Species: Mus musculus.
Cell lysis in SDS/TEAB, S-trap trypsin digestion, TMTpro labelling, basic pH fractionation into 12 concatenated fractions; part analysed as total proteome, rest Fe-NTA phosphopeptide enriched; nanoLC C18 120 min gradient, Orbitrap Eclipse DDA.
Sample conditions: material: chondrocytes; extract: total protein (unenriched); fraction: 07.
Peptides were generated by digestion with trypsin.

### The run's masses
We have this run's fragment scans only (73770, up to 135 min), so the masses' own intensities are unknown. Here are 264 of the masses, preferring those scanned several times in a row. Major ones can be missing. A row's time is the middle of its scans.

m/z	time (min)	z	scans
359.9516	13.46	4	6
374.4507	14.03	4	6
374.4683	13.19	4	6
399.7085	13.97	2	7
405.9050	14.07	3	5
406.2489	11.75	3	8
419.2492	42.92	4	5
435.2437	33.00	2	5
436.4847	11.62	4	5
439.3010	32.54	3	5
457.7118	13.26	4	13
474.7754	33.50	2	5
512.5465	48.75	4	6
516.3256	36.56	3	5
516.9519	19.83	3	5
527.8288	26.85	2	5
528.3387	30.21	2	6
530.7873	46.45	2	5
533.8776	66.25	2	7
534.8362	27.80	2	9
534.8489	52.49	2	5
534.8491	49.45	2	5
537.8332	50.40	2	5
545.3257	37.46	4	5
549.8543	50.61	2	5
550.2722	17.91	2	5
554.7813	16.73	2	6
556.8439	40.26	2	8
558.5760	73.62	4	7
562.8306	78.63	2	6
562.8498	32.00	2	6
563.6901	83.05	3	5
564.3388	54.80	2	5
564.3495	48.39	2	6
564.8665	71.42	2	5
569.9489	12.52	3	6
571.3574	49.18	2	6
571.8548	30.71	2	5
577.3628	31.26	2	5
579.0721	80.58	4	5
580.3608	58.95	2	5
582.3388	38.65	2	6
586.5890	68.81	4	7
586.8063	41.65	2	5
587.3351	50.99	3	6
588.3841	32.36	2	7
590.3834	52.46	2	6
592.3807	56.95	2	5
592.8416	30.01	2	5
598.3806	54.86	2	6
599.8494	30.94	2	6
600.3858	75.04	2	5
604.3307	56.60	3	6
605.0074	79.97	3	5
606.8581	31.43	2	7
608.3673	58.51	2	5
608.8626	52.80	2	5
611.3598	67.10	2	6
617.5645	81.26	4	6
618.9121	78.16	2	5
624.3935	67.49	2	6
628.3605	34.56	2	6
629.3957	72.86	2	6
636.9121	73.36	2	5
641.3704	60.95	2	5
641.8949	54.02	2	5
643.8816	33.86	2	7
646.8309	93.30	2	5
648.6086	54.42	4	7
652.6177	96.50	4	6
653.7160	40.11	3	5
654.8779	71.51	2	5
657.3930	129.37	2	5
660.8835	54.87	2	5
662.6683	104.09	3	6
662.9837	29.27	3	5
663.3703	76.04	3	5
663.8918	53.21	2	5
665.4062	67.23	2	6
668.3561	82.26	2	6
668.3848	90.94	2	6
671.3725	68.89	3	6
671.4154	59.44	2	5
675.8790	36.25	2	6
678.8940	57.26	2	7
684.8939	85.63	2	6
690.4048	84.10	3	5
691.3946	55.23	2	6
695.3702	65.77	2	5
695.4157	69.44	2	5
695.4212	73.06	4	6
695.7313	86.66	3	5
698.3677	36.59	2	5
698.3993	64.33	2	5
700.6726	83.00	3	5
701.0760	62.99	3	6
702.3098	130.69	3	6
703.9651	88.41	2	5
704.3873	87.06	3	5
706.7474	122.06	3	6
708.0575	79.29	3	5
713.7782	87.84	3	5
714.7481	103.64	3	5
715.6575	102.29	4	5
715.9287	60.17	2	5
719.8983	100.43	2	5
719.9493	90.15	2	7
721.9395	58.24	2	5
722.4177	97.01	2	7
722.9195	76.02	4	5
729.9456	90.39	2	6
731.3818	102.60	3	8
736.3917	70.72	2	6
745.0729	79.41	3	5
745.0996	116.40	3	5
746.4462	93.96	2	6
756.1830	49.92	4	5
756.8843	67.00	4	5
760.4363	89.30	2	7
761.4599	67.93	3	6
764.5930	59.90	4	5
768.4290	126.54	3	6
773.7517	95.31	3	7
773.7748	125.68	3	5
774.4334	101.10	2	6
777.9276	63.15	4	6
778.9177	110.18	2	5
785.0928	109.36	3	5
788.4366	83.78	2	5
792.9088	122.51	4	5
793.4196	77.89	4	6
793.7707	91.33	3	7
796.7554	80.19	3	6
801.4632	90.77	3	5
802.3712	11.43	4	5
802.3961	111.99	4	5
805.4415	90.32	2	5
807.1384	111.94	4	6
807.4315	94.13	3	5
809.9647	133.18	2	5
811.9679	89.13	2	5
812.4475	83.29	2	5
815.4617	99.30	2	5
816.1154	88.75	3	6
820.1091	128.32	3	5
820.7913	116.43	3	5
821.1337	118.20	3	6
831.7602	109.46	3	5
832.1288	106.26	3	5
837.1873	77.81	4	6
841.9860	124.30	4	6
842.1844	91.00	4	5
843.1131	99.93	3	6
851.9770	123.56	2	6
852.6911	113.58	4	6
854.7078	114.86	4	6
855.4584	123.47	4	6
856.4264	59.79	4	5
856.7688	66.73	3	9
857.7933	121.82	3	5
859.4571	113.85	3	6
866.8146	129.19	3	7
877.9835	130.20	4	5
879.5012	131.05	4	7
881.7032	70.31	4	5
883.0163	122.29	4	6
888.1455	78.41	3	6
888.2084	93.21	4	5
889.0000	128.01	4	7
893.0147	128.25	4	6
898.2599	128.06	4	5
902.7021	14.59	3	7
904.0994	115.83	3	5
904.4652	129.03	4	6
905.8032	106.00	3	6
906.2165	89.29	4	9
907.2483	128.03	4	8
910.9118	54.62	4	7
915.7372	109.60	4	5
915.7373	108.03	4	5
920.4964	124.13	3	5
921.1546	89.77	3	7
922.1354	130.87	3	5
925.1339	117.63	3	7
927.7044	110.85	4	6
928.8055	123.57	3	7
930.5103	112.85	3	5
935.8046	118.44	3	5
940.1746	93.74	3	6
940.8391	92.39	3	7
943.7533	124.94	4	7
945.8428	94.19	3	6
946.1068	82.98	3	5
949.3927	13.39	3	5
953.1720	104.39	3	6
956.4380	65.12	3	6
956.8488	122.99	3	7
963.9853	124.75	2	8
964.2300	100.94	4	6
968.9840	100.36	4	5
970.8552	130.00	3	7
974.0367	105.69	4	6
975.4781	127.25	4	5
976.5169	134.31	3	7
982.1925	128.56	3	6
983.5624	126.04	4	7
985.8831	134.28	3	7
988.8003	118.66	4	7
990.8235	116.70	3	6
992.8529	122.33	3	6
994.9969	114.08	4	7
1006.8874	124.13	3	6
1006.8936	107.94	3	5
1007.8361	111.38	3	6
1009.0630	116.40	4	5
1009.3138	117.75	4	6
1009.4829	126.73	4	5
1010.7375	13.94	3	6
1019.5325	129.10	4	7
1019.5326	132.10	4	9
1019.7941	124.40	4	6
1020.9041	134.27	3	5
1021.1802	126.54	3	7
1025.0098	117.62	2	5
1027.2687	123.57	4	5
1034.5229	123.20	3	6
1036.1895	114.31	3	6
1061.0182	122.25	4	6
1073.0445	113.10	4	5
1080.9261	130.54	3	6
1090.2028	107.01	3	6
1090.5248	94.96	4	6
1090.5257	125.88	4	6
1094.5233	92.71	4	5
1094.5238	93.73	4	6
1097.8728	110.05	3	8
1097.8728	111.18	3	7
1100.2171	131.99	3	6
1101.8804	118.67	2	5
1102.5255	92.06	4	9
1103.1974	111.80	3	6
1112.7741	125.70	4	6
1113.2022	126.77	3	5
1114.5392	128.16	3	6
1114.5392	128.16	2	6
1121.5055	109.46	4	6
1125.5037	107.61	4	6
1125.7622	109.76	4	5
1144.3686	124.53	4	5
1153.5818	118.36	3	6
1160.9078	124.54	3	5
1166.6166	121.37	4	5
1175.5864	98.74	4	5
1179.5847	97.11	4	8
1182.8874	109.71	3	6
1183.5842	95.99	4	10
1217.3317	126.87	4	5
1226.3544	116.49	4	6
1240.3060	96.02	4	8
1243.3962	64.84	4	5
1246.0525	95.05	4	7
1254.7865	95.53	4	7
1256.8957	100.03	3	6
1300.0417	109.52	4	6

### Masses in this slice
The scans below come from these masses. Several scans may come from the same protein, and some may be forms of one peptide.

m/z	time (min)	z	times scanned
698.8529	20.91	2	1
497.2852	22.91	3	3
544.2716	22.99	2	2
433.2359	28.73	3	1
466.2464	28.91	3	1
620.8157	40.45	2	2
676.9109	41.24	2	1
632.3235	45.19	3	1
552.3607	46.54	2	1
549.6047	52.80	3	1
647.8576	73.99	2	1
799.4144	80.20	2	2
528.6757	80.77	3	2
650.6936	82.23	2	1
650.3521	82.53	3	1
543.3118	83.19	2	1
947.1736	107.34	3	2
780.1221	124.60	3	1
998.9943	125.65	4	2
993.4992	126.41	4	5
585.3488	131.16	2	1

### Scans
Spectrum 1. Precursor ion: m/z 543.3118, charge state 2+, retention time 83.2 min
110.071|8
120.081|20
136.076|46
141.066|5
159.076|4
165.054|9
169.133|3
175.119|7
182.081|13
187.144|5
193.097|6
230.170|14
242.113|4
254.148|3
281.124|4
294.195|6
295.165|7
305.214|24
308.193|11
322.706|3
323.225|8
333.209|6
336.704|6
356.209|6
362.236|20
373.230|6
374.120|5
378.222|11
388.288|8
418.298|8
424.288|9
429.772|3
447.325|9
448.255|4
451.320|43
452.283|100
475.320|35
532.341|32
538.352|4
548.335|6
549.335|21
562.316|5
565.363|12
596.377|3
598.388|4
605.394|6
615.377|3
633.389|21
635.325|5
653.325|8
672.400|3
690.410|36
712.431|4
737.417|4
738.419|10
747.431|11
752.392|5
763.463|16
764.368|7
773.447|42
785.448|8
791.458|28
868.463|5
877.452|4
Proposed peptide: (tmtpro)-GLGTGTLY
Estimated probability: 99%
From: Methylosome subunit pICln (Clns1a, Q61189)
Matched peaks:
136.08,imm Y
182.08,y1
295.17,y2
305.21,intact tag
362.24,b1
447.33,a2
475.32,b2
532.34,b3
605.39,a4
615.38,b4-H2O
633.39,b4
672.40,b5-H2O
690.41,b5
763.46,a6
773.45,b6-H2O
791.46,b6

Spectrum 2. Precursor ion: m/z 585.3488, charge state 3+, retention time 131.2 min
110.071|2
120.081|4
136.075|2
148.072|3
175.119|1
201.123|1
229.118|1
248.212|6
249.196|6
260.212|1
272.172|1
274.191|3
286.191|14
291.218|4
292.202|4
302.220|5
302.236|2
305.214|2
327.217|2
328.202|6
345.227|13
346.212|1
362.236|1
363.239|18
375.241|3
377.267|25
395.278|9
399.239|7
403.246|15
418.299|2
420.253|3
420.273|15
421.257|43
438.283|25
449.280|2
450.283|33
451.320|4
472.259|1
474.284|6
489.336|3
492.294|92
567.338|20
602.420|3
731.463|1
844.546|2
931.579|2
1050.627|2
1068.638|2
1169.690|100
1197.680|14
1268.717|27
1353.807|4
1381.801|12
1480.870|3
Proposed peptide: (tmtpro)-LIEALSHEAIVLAA
Estimated probability: 80%
From: Protein RCC2 (Rcc2, Q8BK67), if the peptide is right
Matched peaks:
110.07,imm H
305.21,intact tag
418.30,b1
731.46,b4
844.55,b5
931.58,b6
1050.63,b7-H2O
1068.64,b7
1169.69,a8
1197.68,b8
1268.72,b9
1353.81,a10
1381.80,b10
1480.87,b11

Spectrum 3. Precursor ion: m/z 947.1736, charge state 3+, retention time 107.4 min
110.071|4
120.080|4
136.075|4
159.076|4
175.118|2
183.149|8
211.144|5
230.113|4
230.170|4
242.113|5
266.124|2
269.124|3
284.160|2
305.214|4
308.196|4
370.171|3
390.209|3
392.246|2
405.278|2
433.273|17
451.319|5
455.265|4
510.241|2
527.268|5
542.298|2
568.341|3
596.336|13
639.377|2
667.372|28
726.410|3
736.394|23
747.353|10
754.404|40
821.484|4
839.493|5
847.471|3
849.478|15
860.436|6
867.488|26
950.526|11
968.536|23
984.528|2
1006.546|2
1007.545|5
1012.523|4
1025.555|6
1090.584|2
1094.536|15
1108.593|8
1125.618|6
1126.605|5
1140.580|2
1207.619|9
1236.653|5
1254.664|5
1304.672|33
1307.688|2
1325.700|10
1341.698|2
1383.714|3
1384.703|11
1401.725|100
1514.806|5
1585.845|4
Proposed peptide: (tmtpro)-QYASLTGTQALPPLFSLGYHQSR
Estimated probability: 99%
From: Neutral alpha-glucosidase AB (Ganab, Q8BHN3)
Matched peaks:
110.07,imm H
120.08,imm F
136.08,imm Y
159.08,AS internal
175.12,y1
183.15,LP-CO internal
211.14,LP internal
230.11,TQ internal
266.12,HQ internal
305.21,intact tag
308.20,LPP internal
390.21,y3
405.28,a1
433.27,b1
455.27,PPLF internal
510.24,y4-NH3
527.27,y4
542.30,PPLFS internal
568.34,a2
596.34,b2
639.38,a3
667.37,b3
726.41,a4
736.39,b4-H2O
747.35,y6
754.40,b4
839.49,a5
849.48,b5-H2O
860.44,y7
867.49,b5
950.53,b6-H2O
968.54,b6
1007.55,b7-H2O
1025.56,b7
1094.54,y9
1108.59,b8-H2O
1126.61,b8
1207.62,y10
1236.65,b9-H2O
1254.66,b9
1304.67,y11
1307.69,b10-H2O
1325.70,b10
1383.71,y12-H2O
1384.70,y12-NH3
1401.73,y12
1514.81,y13
1585.85,y14

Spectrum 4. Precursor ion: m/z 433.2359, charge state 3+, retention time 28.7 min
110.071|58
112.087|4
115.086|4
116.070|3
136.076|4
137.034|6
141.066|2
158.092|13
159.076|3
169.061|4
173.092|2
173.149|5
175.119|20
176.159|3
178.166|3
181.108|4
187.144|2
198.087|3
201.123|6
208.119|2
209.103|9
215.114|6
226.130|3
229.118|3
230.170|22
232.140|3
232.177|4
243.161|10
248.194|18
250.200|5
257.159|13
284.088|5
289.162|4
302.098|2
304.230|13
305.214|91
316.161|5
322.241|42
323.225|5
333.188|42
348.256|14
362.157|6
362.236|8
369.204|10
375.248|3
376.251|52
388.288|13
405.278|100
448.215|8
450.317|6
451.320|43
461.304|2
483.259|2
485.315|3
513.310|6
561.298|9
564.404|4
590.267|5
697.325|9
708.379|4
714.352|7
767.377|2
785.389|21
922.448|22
Proposed peptide: (tmtpro)-AHAH(ox)LDTGR
Estimated probability: 90%
From: Neutral alpha-glucosidase AB (Ganab, Q8BHN3)
Matched peaks:
110.07,imm H
112.09,imm R-NH3
158.09,y1-NH3
175.12,y1
215.11,y2-NH3
232.14,y2
257.16,b2 2+
305.21,intact tag
316.16,y3-NH3
333.19,y3
348.26,a1
362.16,HAH(ox) internal
369.20,b4 2+
376.25,b1
448.22,y4
483.26,b6 2+
485.32,a2
513.31,b2
561.30,y5
697.33,y6-NH3
714.35,y6
767.38,y7-H2O
785.39,y7
922.45,y8

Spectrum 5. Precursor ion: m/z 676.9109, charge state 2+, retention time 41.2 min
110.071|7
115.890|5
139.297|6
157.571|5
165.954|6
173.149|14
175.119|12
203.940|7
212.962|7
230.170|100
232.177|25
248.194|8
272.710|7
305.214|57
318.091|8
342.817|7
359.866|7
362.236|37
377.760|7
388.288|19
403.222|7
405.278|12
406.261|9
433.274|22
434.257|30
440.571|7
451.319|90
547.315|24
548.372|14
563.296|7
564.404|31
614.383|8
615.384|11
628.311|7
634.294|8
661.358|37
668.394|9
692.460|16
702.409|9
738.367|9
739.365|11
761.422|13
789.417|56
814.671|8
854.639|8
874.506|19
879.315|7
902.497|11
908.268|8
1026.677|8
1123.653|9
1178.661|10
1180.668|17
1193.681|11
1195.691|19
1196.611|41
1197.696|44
Proposed peptide: (tmtpro)-GANNQIK(tmtpro)
Estimated probability: 99%
From: Cell division cycle protein 27 homolog (Cdc27, A2A6Q5)
Matched peaks:
305.21,intact tag
362.24,b1
405.28,a2
433.27,b2
451.32,y1
547.32,b3
564.40,y2
661.36,b4
668.39,precursor-NH3 2+
692.46,y3
761.42,a5
789.42,b5
874.51,a6
902.50,b6

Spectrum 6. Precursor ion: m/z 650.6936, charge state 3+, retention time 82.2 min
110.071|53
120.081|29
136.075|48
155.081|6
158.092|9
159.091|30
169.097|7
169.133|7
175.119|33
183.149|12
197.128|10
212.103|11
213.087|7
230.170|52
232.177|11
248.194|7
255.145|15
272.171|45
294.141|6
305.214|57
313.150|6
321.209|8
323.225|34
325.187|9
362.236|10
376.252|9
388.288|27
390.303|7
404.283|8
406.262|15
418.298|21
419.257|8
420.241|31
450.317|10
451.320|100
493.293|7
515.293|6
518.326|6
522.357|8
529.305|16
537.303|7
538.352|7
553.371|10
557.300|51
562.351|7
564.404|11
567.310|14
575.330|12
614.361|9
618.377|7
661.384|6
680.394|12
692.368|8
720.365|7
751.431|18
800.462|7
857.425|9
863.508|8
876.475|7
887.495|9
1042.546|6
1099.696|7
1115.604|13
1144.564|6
Proposed peptide: (tmtpro)-TSPAGGTWSSVVSGVPR via the M+1 peak
Estimated probability: 90%
From: Ataxin-2 (Atxn2, O70305)
Matched peaks:
158.09,y1-NH3
159.09,imm W
175.12,y1
255.15,y2-NH3
272.17,y2
305.21,intact tag
406.26,b1
493.29,b2
515.29,y5
562.35,a3
614.36,y6
661.38,b4
720.37,y15-NH3 2+
800.46,y8
876.48,b7
887.50,y9

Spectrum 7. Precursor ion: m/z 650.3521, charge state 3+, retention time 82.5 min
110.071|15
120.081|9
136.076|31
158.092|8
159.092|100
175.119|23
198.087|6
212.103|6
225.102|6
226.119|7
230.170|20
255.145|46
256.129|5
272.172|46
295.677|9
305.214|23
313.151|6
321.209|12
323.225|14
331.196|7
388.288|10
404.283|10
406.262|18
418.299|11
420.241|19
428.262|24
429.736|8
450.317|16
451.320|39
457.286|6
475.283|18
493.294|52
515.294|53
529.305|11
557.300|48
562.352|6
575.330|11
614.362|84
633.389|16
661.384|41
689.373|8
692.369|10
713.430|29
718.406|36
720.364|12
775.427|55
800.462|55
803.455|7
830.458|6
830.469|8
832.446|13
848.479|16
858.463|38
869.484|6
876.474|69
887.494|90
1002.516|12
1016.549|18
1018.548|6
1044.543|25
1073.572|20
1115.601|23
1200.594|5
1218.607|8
Proposed peptide: (tmtpro)-TSPAGGTWSSVVSGVPR
Estimated probability: 99%
From: Ataxin-2 (Atxn2, O70305)
Matched peaks:
158.09,y1-NH3
159.09,imm W
175.12,y1
226.12,PAG internal
255.15,y2-NH3
256.13,SPA internal
272.17,y2
305.21,intact tag
313.15,SPAG internal
406.26,b1
428.26,y4
475.28,b2-H2O
493.29,b2
515.29,y5
562.35,a3
614.36,y6
633.39,a4
661.38,b4
713.43,y7
718.41,b5
720.36,y15-NH3 2+
775.43,b6
800.46,y8
848.48,a7
858.46,b7-H2O
869.48,y9-H2O
876.47,b7
887.49,y9
1044.54,b8-H2O
1073.57,y10
1218.61,b10-H2O

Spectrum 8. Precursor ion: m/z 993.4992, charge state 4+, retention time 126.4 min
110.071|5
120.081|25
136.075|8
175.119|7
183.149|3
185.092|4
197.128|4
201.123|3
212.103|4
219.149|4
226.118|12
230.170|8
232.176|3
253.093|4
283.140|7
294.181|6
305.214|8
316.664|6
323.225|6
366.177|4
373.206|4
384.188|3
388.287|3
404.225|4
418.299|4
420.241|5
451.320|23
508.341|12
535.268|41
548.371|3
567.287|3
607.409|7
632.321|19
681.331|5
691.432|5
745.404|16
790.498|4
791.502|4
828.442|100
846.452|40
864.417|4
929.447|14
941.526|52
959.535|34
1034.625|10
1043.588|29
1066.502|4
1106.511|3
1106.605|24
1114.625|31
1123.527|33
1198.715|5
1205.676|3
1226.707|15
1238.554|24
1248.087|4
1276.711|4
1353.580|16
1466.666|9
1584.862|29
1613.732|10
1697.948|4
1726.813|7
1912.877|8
Proposed peptide: (tmtpro)-DDPITLFVALSPQGTAQGELFLDDGHTFNYQTR
Estimated probability: 99%
From: Neutral alpha-glucosidase AB (Ganab, Q8BHN3)
Matched peaks:
110.07,imm H
120.08,imm F
136.08,imm Y
175.12,y1
185.09,SP internal
201.12,LS internal
226.12,PQ internal
283.14,PQG internal
305.21,intact tag
384.19,PQGT internal
404.23,y3
420.24,b1
535.27,b2
567.29,y4
632.32,b3
681.33,y5
745.40,b4
828.44,b5-H2O
846.45,b5
929.45,y7
941.53,b6-H2O
959.54,b6
1066.50,y8
1106.61,b7
1123.53,y9
1205.68,b8
1238.55,y10
1248.09,y22 2+
1276.71,b9
1353.58,y11
1466.67,y12
1613.73,y13
1726.81,y14
1912.88,y16

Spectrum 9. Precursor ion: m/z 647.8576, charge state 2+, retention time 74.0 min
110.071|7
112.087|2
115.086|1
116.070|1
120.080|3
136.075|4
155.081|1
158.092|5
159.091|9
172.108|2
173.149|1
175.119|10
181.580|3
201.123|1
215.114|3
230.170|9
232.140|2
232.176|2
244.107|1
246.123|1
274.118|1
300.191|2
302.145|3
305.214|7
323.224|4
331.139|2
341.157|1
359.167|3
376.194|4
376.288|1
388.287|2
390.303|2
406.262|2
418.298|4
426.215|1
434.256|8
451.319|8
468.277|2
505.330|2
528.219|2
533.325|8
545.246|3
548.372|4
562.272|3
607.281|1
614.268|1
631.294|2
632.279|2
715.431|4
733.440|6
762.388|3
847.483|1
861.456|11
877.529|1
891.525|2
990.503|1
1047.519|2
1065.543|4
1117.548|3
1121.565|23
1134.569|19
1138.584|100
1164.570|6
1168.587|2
Proposed peptide: (tmtpro)-EVLSWGSGR
Estimated probability: 99%
From: Ataxin-2 (Atxn2, O70305)
Matched peaks:
112.09,imm R-NH3
158.09,y1-NH3
159.09,imm W
175.12,y1
215.11,y2-NH3
232.14,y2
300.19,VLS internal
302.15,y3-NH3
305.21,intact tag
331.14,SWG internal
359.17,y4-NH3
376.19,y4
406.26,a1
434.26,b1
505.33,a2
533.33,b2
545.25,y5-NH3
562.27,y5
631.29,y6-H2O
632.28,y6-NH3
715.43,b4-H2O
733.44,b4
762.39,y7
861.46,y8

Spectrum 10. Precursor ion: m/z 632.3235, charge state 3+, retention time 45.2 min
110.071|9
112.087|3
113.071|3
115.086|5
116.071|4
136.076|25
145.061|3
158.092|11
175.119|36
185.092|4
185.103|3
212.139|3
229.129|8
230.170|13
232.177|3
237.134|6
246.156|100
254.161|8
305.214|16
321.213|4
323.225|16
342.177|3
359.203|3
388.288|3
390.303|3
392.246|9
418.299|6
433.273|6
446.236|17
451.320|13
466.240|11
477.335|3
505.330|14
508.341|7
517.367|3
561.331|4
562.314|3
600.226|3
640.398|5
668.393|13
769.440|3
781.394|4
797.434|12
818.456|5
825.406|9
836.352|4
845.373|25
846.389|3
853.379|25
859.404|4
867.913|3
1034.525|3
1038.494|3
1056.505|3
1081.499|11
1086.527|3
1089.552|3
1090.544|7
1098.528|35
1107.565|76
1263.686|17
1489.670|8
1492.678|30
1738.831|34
Proposed peptide: (tmtpro)-SLYEPRPDGSQDAR
Estimated probability: 99%
From: Proline and serine-rich protein 2 (Proser2, Q8C5R2)
Matched peaks:
112.09,imm R-NH3
136.08,imm Y
145.06,GS internal
158.09,y1-NH3
175.12,y1
229.13,y2-NH3
246.16,y2
254.16,PR internal
305.21,intact tag
392.25,b1
466.24,PRPD internal
477.34,a2
505.33,b2
600.23,PDGSQD internal
640.40,a3
668.39,b3
769.44,a4
797.43,b4
825.41,b12 2+
845.37,y8
1081.50,y10-NH3
1098.53,y10

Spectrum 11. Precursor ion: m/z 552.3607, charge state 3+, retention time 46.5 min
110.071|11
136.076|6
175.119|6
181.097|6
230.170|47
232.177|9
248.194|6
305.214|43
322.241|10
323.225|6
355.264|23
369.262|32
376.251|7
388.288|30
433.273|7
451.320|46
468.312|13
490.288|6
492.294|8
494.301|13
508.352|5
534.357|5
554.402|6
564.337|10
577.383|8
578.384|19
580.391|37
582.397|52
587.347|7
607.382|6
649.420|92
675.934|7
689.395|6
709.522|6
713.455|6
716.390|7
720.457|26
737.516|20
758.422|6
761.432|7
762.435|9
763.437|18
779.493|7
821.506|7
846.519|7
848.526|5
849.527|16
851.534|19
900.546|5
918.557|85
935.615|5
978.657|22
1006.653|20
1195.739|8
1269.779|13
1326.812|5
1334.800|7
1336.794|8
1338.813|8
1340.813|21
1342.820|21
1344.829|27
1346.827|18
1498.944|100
Proposed peptide: (tmtpro)-K(tmtpro)PTAPTK(tmtpro)
Estimated probability: 99%
From: CD2-associated protein (Cd2ap, Q9JLQ0)
Matched peaks:
305.21,intact tag
369.26,b1 2+
451.32,y1
468.31,b3 2+
534.36,y2-H2O
649.42,y3
709.52,a1
720.46,y4
737.52,b1
821.51,y5
900.55,y6-H2O
918.56,y6
935.62,b3
978.66,a4
1006.65,b4

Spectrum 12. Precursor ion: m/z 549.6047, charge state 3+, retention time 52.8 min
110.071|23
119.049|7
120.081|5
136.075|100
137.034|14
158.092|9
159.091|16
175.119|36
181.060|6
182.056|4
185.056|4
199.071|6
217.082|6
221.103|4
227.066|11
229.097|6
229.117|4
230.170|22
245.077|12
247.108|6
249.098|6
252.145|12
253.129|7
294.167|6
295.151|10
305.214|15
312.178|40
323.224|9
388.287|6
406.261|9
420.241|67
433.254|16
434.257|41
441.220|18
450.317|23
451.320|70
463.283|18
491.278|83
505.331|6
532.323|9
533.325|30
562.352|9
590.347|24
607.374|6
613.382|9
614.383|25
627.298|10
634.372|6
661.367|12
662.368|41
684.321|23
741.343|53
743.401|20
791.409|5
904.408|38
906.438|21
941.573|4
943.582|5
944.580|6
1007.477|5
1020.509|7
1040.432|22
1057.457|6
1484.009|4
Proposed peptide: (tmtpro)-DAVH(ox)YGGWEHR
Estimated probability: 90%
From: Neutral alpha-glucosidase AB (Ganab, Q8BHN3)
Matched peaks:
110.07,imm H
136.08,imm Y
158.09,y1-NH3
159.09,imm W
175.12,y1
253.13,VH(ox) internal
294.17,y2-H2O
295.15,y2-NH3
305.21,intact tag
312.18,y2
420.24,b1
441.22,y3
463.28,a2
491.28,b2
562.35,a3
590.35,b3
627.30,y4
684.32,y5
741.34,y6
743.40,b4
904.41,y7
1020.51,b7
1040.43,y8-NH3
1057.46,y8

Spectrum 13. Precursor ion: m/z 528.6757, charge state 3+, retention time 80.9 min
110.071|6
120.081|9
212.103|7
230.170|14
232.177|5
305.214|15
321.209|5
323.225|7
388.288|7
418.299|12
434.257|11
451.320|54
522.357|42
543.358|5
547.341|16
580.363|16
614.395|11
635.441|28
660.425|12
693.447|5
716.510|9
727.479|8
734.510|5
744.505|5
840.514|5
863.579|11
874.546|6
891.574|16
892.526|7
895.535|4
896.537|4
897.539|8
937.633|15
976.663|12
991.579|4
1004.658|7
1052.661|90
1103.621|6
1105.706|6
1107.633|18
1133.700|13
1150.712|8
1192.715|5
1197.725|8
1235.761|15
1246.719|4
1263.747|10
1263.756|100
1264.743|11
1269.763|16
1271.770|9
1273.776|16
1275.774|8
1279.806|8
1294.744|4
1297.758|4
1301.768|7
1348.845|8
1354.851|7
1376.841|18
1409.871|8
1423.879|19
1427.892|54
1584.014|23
Proposed peptide: (tmtpro)-RVAIFIEK(tmtpro)
Estimated probability: 99%
From: Protein RCC2 (Rcc2, Q8BK67)
Matched peaks:
120.08,imm F
305.21,intact tag
451.32,y1
543.36,b2-NH3
580.36,y2
614.40,b3-NH3
693.45,y3
716.51,a4
727.48,b4-NH3
744.51,b4
840.51,y4
863.58,a5
874.55,b5-NH3
891.57,b5
976.66,a6
1004.66,b6
1105.71,a7
1133.70,b7
1584.01,precursor

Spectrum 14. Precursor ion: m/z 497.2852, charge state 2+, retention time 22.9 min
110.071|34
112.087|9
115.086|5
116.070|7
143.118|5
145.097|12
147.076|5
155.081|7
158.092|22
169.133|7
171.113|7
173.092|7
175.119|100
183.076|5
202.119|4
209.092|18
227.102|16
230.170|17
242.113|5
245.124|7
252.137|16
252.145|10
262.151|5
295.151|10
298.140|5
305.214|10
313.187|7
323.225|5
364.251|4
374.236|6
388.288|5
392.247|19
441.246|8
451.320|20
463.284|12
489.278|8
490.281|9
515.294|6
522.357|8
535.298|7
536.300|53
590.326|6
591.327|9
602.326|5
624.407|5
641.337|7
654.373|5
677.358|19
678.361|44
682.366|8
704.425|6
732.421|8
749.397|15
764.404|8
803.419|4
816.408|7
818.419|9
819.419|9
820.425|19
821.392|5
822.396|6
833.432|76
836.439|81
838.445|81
Proposed peptide: (tmtpro)-SSGPVSR
Estimated probability: 80%
From: Histone-lysine N-methyltransferase SETD1A (Setd1a, E9PYH6), if the peptide is right
Matched peaks:
112.09,imm R-NH3
158.09,y1-NH3
175.12,y1
242.11,SGP internal
245.12,y2-NH3
262.15,y2
305.21,intact tag
364.25,a1
392.25,b1
441.25,y4-NH3
515.29,y5
536.30,b3
602.33,y6
704.43,a5
732.42,b5

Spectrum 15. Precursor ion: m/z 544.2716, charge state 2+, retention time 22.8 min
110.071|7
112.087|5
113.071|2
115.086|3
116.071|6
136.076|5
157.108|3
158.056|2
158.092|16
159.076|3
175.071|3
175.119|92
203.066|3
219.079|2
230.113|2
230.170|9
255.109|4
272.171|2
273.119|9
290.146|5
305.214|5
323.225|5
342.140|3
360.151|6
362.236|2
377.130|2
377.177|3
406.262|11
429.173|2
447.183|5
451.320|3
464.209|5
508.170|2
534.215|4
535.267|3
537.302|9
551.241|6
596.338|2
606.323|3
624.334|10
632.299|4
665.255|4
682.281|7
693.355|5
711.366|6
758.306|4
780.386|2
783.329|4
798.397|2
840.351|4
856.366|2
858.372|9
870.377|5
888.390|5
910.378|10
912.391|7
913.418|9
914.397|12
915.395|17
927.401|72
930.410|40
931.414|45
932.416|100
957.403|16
Proposed peptide: (tmtpro)-TMSSSDR
Estimated probability: 99%
From: Transcription initiation factor IIB (Gtf2b, P62915)
Matched peaks:
112.09,imm R-NH3
157.11,y1-H2O
158.09,y1-NH3
175.12,y1
273.12,y2-NH3
290.15,y2
305.21,intact tag
360.15,y3-NH3
377.13,SSSD internal
377.18,y3
406.26,b1
447.18,y4-NH3
464.21,y4
534.22,y5-NH3
535.27,precursor-H2O 2+
537.30,b2
551.24,y5
596.34,a3
606.32,b3-H2O
624.33,b3
665.26,y6-NH3
682.28,y6
693.36,b4-H2O
711.37,b4
780.39,b5-H2O
798.40,b5
913.42,b6

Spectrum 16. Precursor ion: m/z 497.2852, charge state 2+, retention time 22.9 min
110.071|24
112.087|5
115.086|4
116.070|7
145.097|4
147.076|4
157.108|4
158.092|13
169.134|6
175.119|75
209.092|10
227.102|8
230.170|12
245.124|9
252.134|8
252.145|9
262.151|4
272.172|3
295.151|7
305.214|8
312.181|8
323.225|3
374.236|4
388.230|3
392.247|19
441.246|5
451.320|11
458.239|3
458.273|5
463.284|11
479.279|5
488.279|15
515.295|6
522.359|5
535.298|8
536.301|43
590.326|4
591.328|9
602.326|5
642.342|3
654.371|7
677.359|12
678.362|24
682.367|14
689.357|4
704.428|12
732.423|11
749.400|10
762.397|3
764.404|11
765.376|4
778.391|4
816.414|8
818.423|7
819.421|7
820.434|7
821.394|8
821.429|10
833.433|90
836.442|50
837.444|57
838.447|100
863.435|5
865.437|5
Proposed peptide: (tmtpro)-SSGPVSR
Estimated probability: 75%
From: Histone-lysine N-methyltransferase SETD1A (Setd1a, E9PYH6), if the peptide is right
Matched peaks:
112.09,imm R-NH3
157.11,y1-H2O
158.09,y1-NH3
175.12,y1
245.12,y2-NH3
262.15,y2
305.21,intact tag
392.25,b1
441.25,y4-NH3
458.27,y4
479.28,b2
488.28,precursor-H2O 2+
515.30,y5
536.30,b3
602.33,y6
704.43,a5
732.42,b5

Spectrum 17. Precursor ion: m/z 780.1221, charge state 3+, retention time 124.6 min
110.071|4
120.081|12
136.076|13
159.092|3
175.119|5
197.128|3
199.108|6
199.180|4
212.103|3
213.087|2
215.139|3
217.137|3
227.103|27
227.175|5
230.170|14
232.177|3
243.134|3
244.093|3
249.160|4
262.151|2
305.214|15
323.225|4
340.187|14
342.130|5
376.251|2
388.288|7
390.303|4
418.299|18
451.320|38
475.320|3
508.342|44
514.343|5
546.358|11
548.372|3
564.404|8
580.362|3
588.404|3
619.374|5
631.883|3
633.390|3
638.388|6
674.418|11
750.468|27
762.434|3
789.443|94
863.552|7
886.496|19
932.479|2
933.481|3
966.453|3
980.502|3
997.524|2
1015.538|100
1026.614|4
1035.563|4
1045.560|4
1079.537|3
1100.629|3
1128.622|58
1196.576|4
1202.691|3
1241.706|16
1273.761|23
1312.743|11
Proposed peptide: (tmtpro)-IQQDPELLAYILEGK(tmtpro)
Estimated probability: 99%
From: FHF complex subunit HOOK-interacting protein 2B (Fhip2b, Q80YR2)
Matched peaks:
136.08,imm Y
199.11,PE-CO internal
199.18,LL-CO internal
213.09,DP internal
215.14,EL-CO internal
227.10,PE internal
227.18,LL internal
243.13,EL internal
244.09,QD internal
305.21,intact tag
340.19,PEL internal
342.13,DPE internal
390.30,a1
418.30,b1
451.32,y1
508.34,y2
546.36,b2
619.37,y3-H2O
674.42,b3
750.47,y4
789.44,b4
863.55,y5
886.50,b5
997.52,b6-H2O
1015.54,b6
1026.61,y6
1100.63,a7
1128.62,b7
1241.71,b8
1312.74,b9

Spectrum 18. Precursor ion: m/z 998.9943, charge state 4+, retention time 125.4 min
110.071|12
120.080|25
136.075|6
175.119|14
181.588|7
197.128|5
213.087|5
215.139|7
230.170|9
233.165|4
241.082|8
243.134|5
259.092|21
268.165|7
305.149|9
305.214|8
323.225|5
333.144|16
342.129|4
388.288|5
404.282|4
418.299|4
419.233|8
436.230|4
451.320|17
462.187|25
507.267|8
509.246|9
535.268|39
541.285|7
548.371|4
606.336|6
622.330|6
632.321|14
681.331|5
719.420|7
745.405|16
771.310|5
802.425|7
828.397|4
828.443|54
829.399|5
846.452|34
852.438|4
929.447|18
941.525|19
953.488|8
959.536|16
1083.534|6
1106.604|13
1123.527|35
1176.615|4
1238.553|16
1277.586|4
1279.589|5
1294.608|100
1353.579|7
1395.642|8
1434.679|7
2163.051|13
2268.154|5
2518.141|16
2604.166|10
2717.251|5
Proposed peptide: (tmtpro)-DDPITLFVALSPQGTAQGELFLDDGHTFNYQTR plus a sodium ion in place of a proton (+21.982 Da), site not determined
Estimated probability: 40%
From: Neutral alpha-glucosidase AB (Ganab, Q8BHN3), if the peptide is right
Matched peaks:
110.07,imm H
120.08,imm F
136.08,imm Y
175.12,y1
197.13,IT-H2O internal
213.09,DP internal
215.14,IT internal
305.21,intact tag
535.27,b2
632.32,b3
681.33,y5
745.41,b4
828.40,y6
828.44,b5-H2O
846.45,b5
929.45,y7
941.53,b6-H2O
959.54,b6
1083.53,y29 3+
1106.60,b7
1123.53,y9
1238.55,y10
1353.58,y11
2604.17,y23
2717.25,y24

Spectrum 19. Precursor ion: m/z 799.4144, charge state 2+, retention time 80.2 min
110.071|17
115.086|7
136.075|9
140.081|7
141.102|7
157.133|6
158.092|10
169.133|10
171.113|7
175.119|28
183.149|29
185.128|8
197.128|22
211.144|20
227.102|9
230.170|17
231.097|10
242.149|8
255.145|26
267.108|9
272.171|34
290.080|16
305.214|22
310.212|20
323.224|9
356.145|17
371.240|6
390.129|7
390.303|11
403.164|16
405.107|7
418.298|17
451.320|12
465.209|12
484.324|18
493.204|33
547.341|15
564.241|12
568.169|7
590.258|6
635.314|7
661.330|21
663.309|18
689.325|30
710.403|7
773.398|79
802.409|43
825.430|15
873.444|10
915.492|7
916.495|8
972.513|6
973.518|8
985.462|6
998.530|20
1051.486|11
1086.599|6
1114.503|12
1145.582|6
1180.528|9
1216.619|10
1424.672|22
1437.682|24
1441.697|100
Proposed peptide: (tmtpro)-IEYDC(cam)ELVPR
Estimated probability: 99%
From: Protein RCC2 (Rcc2, Q8BK67)
Matched peaks:
136.08,imm Y
158.09,y1-NH3
175.12,y1
255.15,y2-NH3
272.17,y2
305.21,intact tag
310.21,LVP internal
371.24,y3
390.30,a1
403.16,C(cam)EL internal
405.11,DC(cam)E internal
418.30,b1
484.32,y4
547.34,b2
568.17,EYDC(cam) internal
710.40,b3
773.40,y6
825.43,b4
985.46,b5
1051.49,y8
1114.50,b6
1180.53,y9

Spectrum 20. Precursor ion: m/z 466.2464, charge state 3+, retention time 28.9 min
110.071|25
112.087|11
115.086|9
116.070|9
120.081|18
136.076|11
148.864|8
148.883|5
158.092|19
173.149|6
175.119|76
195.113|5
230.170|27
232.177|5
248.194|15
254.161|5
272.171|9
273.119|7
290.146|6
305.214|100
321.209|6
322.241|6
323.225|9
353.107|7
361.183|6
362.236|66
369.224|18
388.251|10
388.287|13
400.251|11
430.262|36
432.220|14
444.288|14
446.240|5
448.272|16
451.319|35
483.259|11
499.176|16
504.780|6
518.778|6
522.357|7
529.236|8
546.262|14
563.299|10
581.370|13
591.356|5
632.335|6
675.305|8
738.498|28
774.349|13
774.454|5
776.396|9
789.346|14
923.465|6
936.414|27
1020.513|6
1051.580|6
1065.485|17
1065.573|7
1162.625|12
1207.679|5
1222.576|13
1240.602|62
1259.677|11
Proposed peptide: (tmtpro)-RFNENAADR
Estimated probability: 99%
From: Zinc finger C2HC domain-containing protein 1A (Zc2hc1a, Q8BJH1)
Matched peaks:
112.09,imm R-NH3
120.08,imm F
158.09,y1-NH3
175.12,y1
273.12,y2-NH3
290.15,y2
305.21,intact tag
361.18,y3
432.22,y4
483.26,b5 2+
518.78,b6 2+
529.24,y5-NH3
546.26,y5
591.36,b2-NH3
675.31,y6
789.35,y7
936.41,y8

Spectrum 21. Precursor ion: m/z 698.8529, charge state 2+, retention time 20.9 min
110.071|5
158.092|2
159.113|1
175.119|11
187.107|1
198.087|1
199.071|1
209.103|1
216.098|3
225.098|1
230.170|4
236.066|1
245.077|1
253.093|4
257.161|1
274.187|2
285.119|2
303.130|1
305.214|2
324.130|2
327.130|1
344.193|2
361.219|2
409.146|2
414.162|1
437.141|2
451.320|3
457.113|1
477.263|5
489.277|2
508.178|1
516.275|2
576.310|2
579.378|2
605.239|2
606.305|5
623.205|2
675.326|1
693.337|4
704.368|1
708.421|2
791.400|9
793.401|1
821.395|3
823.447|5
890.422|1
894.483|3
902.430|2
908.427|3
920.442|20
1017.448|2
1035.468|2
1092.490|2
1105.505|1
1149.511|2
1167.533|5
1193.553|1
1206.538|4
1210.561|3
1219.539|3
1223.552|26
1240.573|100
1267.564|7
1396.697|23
Proposed peptide: (tmtpro)-GDESQSQSVR
Estimated probability: 99%
From: Target of EGR1 protein 1 (Toe1, Q9D2E2)
Matched peaks:
158.09,y1-NH3
175.12,y1
257.16,y2-NH3
274.19,y2
285.12,SQS-H2O internal
303.13,SQS internal
305.21,intact tag
344.19,y3-NH3
361.22,y3
477.26,b2
489.28,y4
576.31,y5
606.31,b3
675.33,b4-H2O
693.34,b4
704.37,y6
791.40,y7
793.40,a5
821.40,b5
890.42,b6-H2O
902.43,y8-H2O
908.43,b6
920.44,y8
1035.47,y9
1105.51,b8-H2O
1396.70,precursor

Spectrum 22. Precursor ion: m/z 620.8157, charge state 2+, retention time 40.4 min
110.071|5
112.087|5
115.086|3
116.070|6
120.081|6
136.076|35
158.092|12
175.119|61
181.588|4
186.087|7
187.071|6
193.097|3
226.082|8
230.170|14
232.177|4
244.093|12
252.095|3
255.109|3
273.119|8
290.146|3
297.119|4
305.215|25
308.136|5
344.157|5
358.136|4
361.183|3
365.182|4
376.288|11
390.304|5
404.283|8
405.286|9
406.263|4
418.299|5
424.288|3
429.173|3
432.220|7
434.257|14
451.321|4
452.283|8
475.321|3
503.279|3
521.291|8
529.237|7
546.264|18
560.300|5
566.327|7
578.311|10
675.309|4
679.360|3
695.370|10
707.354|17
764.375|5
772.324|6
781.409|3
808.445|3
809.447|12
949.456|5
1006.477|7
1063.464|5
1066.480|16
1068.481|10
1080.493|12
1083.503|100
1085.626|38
Compared with scan 20, the neutral mass is about 156.10 Da lighter. The peaks in common include scan 20's y1, y2, y3, y4, y5 and y6.
Proposed peptide: (tmtpro)-FNENAADR
Estimated probability: 99%
From: Zinc finger C2HC domain-containing protein 1A (Zc2hc1a, Q8BJH1)
Matched peaks:
112.09,imm R-NH3
120.08,imm F
158.09,y1-NH3
175.12,y1
273.12,y2-NH3
290.15,y2
305.22,intact tag
344.16,y3-NH3
358.14,NEN internal
361.18,y3
424.29,a1
429.17,NENA internal
432.22,y4
452.28,b1
529.24,y5-NH3
546.26,y5
566.33,b2
675.31,y6
695.37,b3
772.32,y7-NH3

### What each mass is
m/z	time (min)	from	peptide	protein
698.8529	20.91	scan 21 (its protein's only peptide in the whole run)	(tmtpro)-GDESQSQSVR	Toe1 (rests on one peptide)
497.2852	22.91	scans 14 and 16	(tmtpro)-SSGPVSR (uncertain)	Setd1a, if the peptide is right
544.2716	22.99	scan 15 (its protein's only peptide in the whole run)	(tmtpro)-TMSSSDR	Gtf2b (rests on one peptide)
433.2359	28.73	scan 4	(tmtpro)-AHAH(ox)LDTGR	Ganab
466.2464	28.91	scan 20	(tmtpro)-RFNENAADR	Zc2hc1a
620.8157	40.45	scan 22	(tmtpro)-FNENAADR	Zc2hc1a
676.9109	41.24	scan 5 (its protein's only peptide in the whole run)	(tmtpro)-GANNQIK(tmtpro)	Cdc27 (rests on one peptide)
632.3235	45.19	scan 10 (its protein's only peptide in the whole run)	(tmtpro)-SLYEPRPDGSQDAR	Proser2 (rests on one peptide)
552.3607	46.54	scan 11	(tmtpro)-K(tmtpro)PTAPTK(tmtpro)	Cd2ap
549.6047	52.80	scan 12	(tmtpro)-DAVH(ox)YGGWEHR	Ganab
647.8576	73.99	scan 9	(tmtpro)-EVLSWGSGR	Atxn2
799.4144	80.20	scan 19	(tmtpro)-IEYDC(cam)ELVPR	Rcc2
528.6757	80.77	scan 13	(tmtpro)-RVAIFIEK(tmtpro)	Rcc2
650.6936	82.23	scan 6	(tmtpro)-TSPAGGTWSSVVSGVPR via the M+1 peak	Atxn2
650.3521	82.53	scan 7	(tmtpro)-TSPAGGTWSSVVSGVPR	Atxn2
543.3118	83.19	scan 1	(tmtpro)-GLGTGTLY	Clns1a
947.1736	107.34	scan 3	(tmtpro)-QYASLTGTQALPPLFSLGYHQSR	Ganab
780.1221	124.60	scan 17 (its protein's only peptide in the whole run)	(tmtpro)-IQQDPELLAYILEGK(tmtpro)	Fhip2b (rests on one peptide)
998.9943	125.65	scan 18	(tmtpro)-DDPITLFVALSPQGTAQGELFLDDGHTFNYQTR with a sodium ion in place of a proton (+21.982 Da) (unlocalised) (only a guess)	Ganab, if the peptide is right
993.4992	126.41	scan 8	(tmtpro)-DDPITLFVALSPQGTAQGELFLDDGHTFNYQTR	Ganab
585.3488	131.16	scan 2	(tmtpro)-LIEALSHEAIVLAA (uncertain)	Rcc2, if the peptide is right

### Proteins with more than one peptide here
- Scans 3, 4, 8 and 12: 4 peptides of Neutral alpha-glucosidase AB (Ganab, Q8BHN3). These scans cover residues 378-400, 559-569, 675-683 and 825-857 of its 944 residues. Scan 18 may belong here too.
- Scans 6, 7 and 9: 2 peptides of Ataxin-2 (Atxn2, O70305). These scans cover residues 471-479 and 635-651 of its 1285 residues.
- Scans 13 and 19: 2 peptides of Protein RCC2 (Rcc2, Q8BK67). These scans cover residues 299-316 of its 520 residues. Scan 2 may belong here too.
- Scans 20 and 22: 2 peptides of Zinc finger C2HC domain-containing protein 1A (Zc2hc1a, Q8BJH1). These scans cover residues 128-136 of its 324 residues.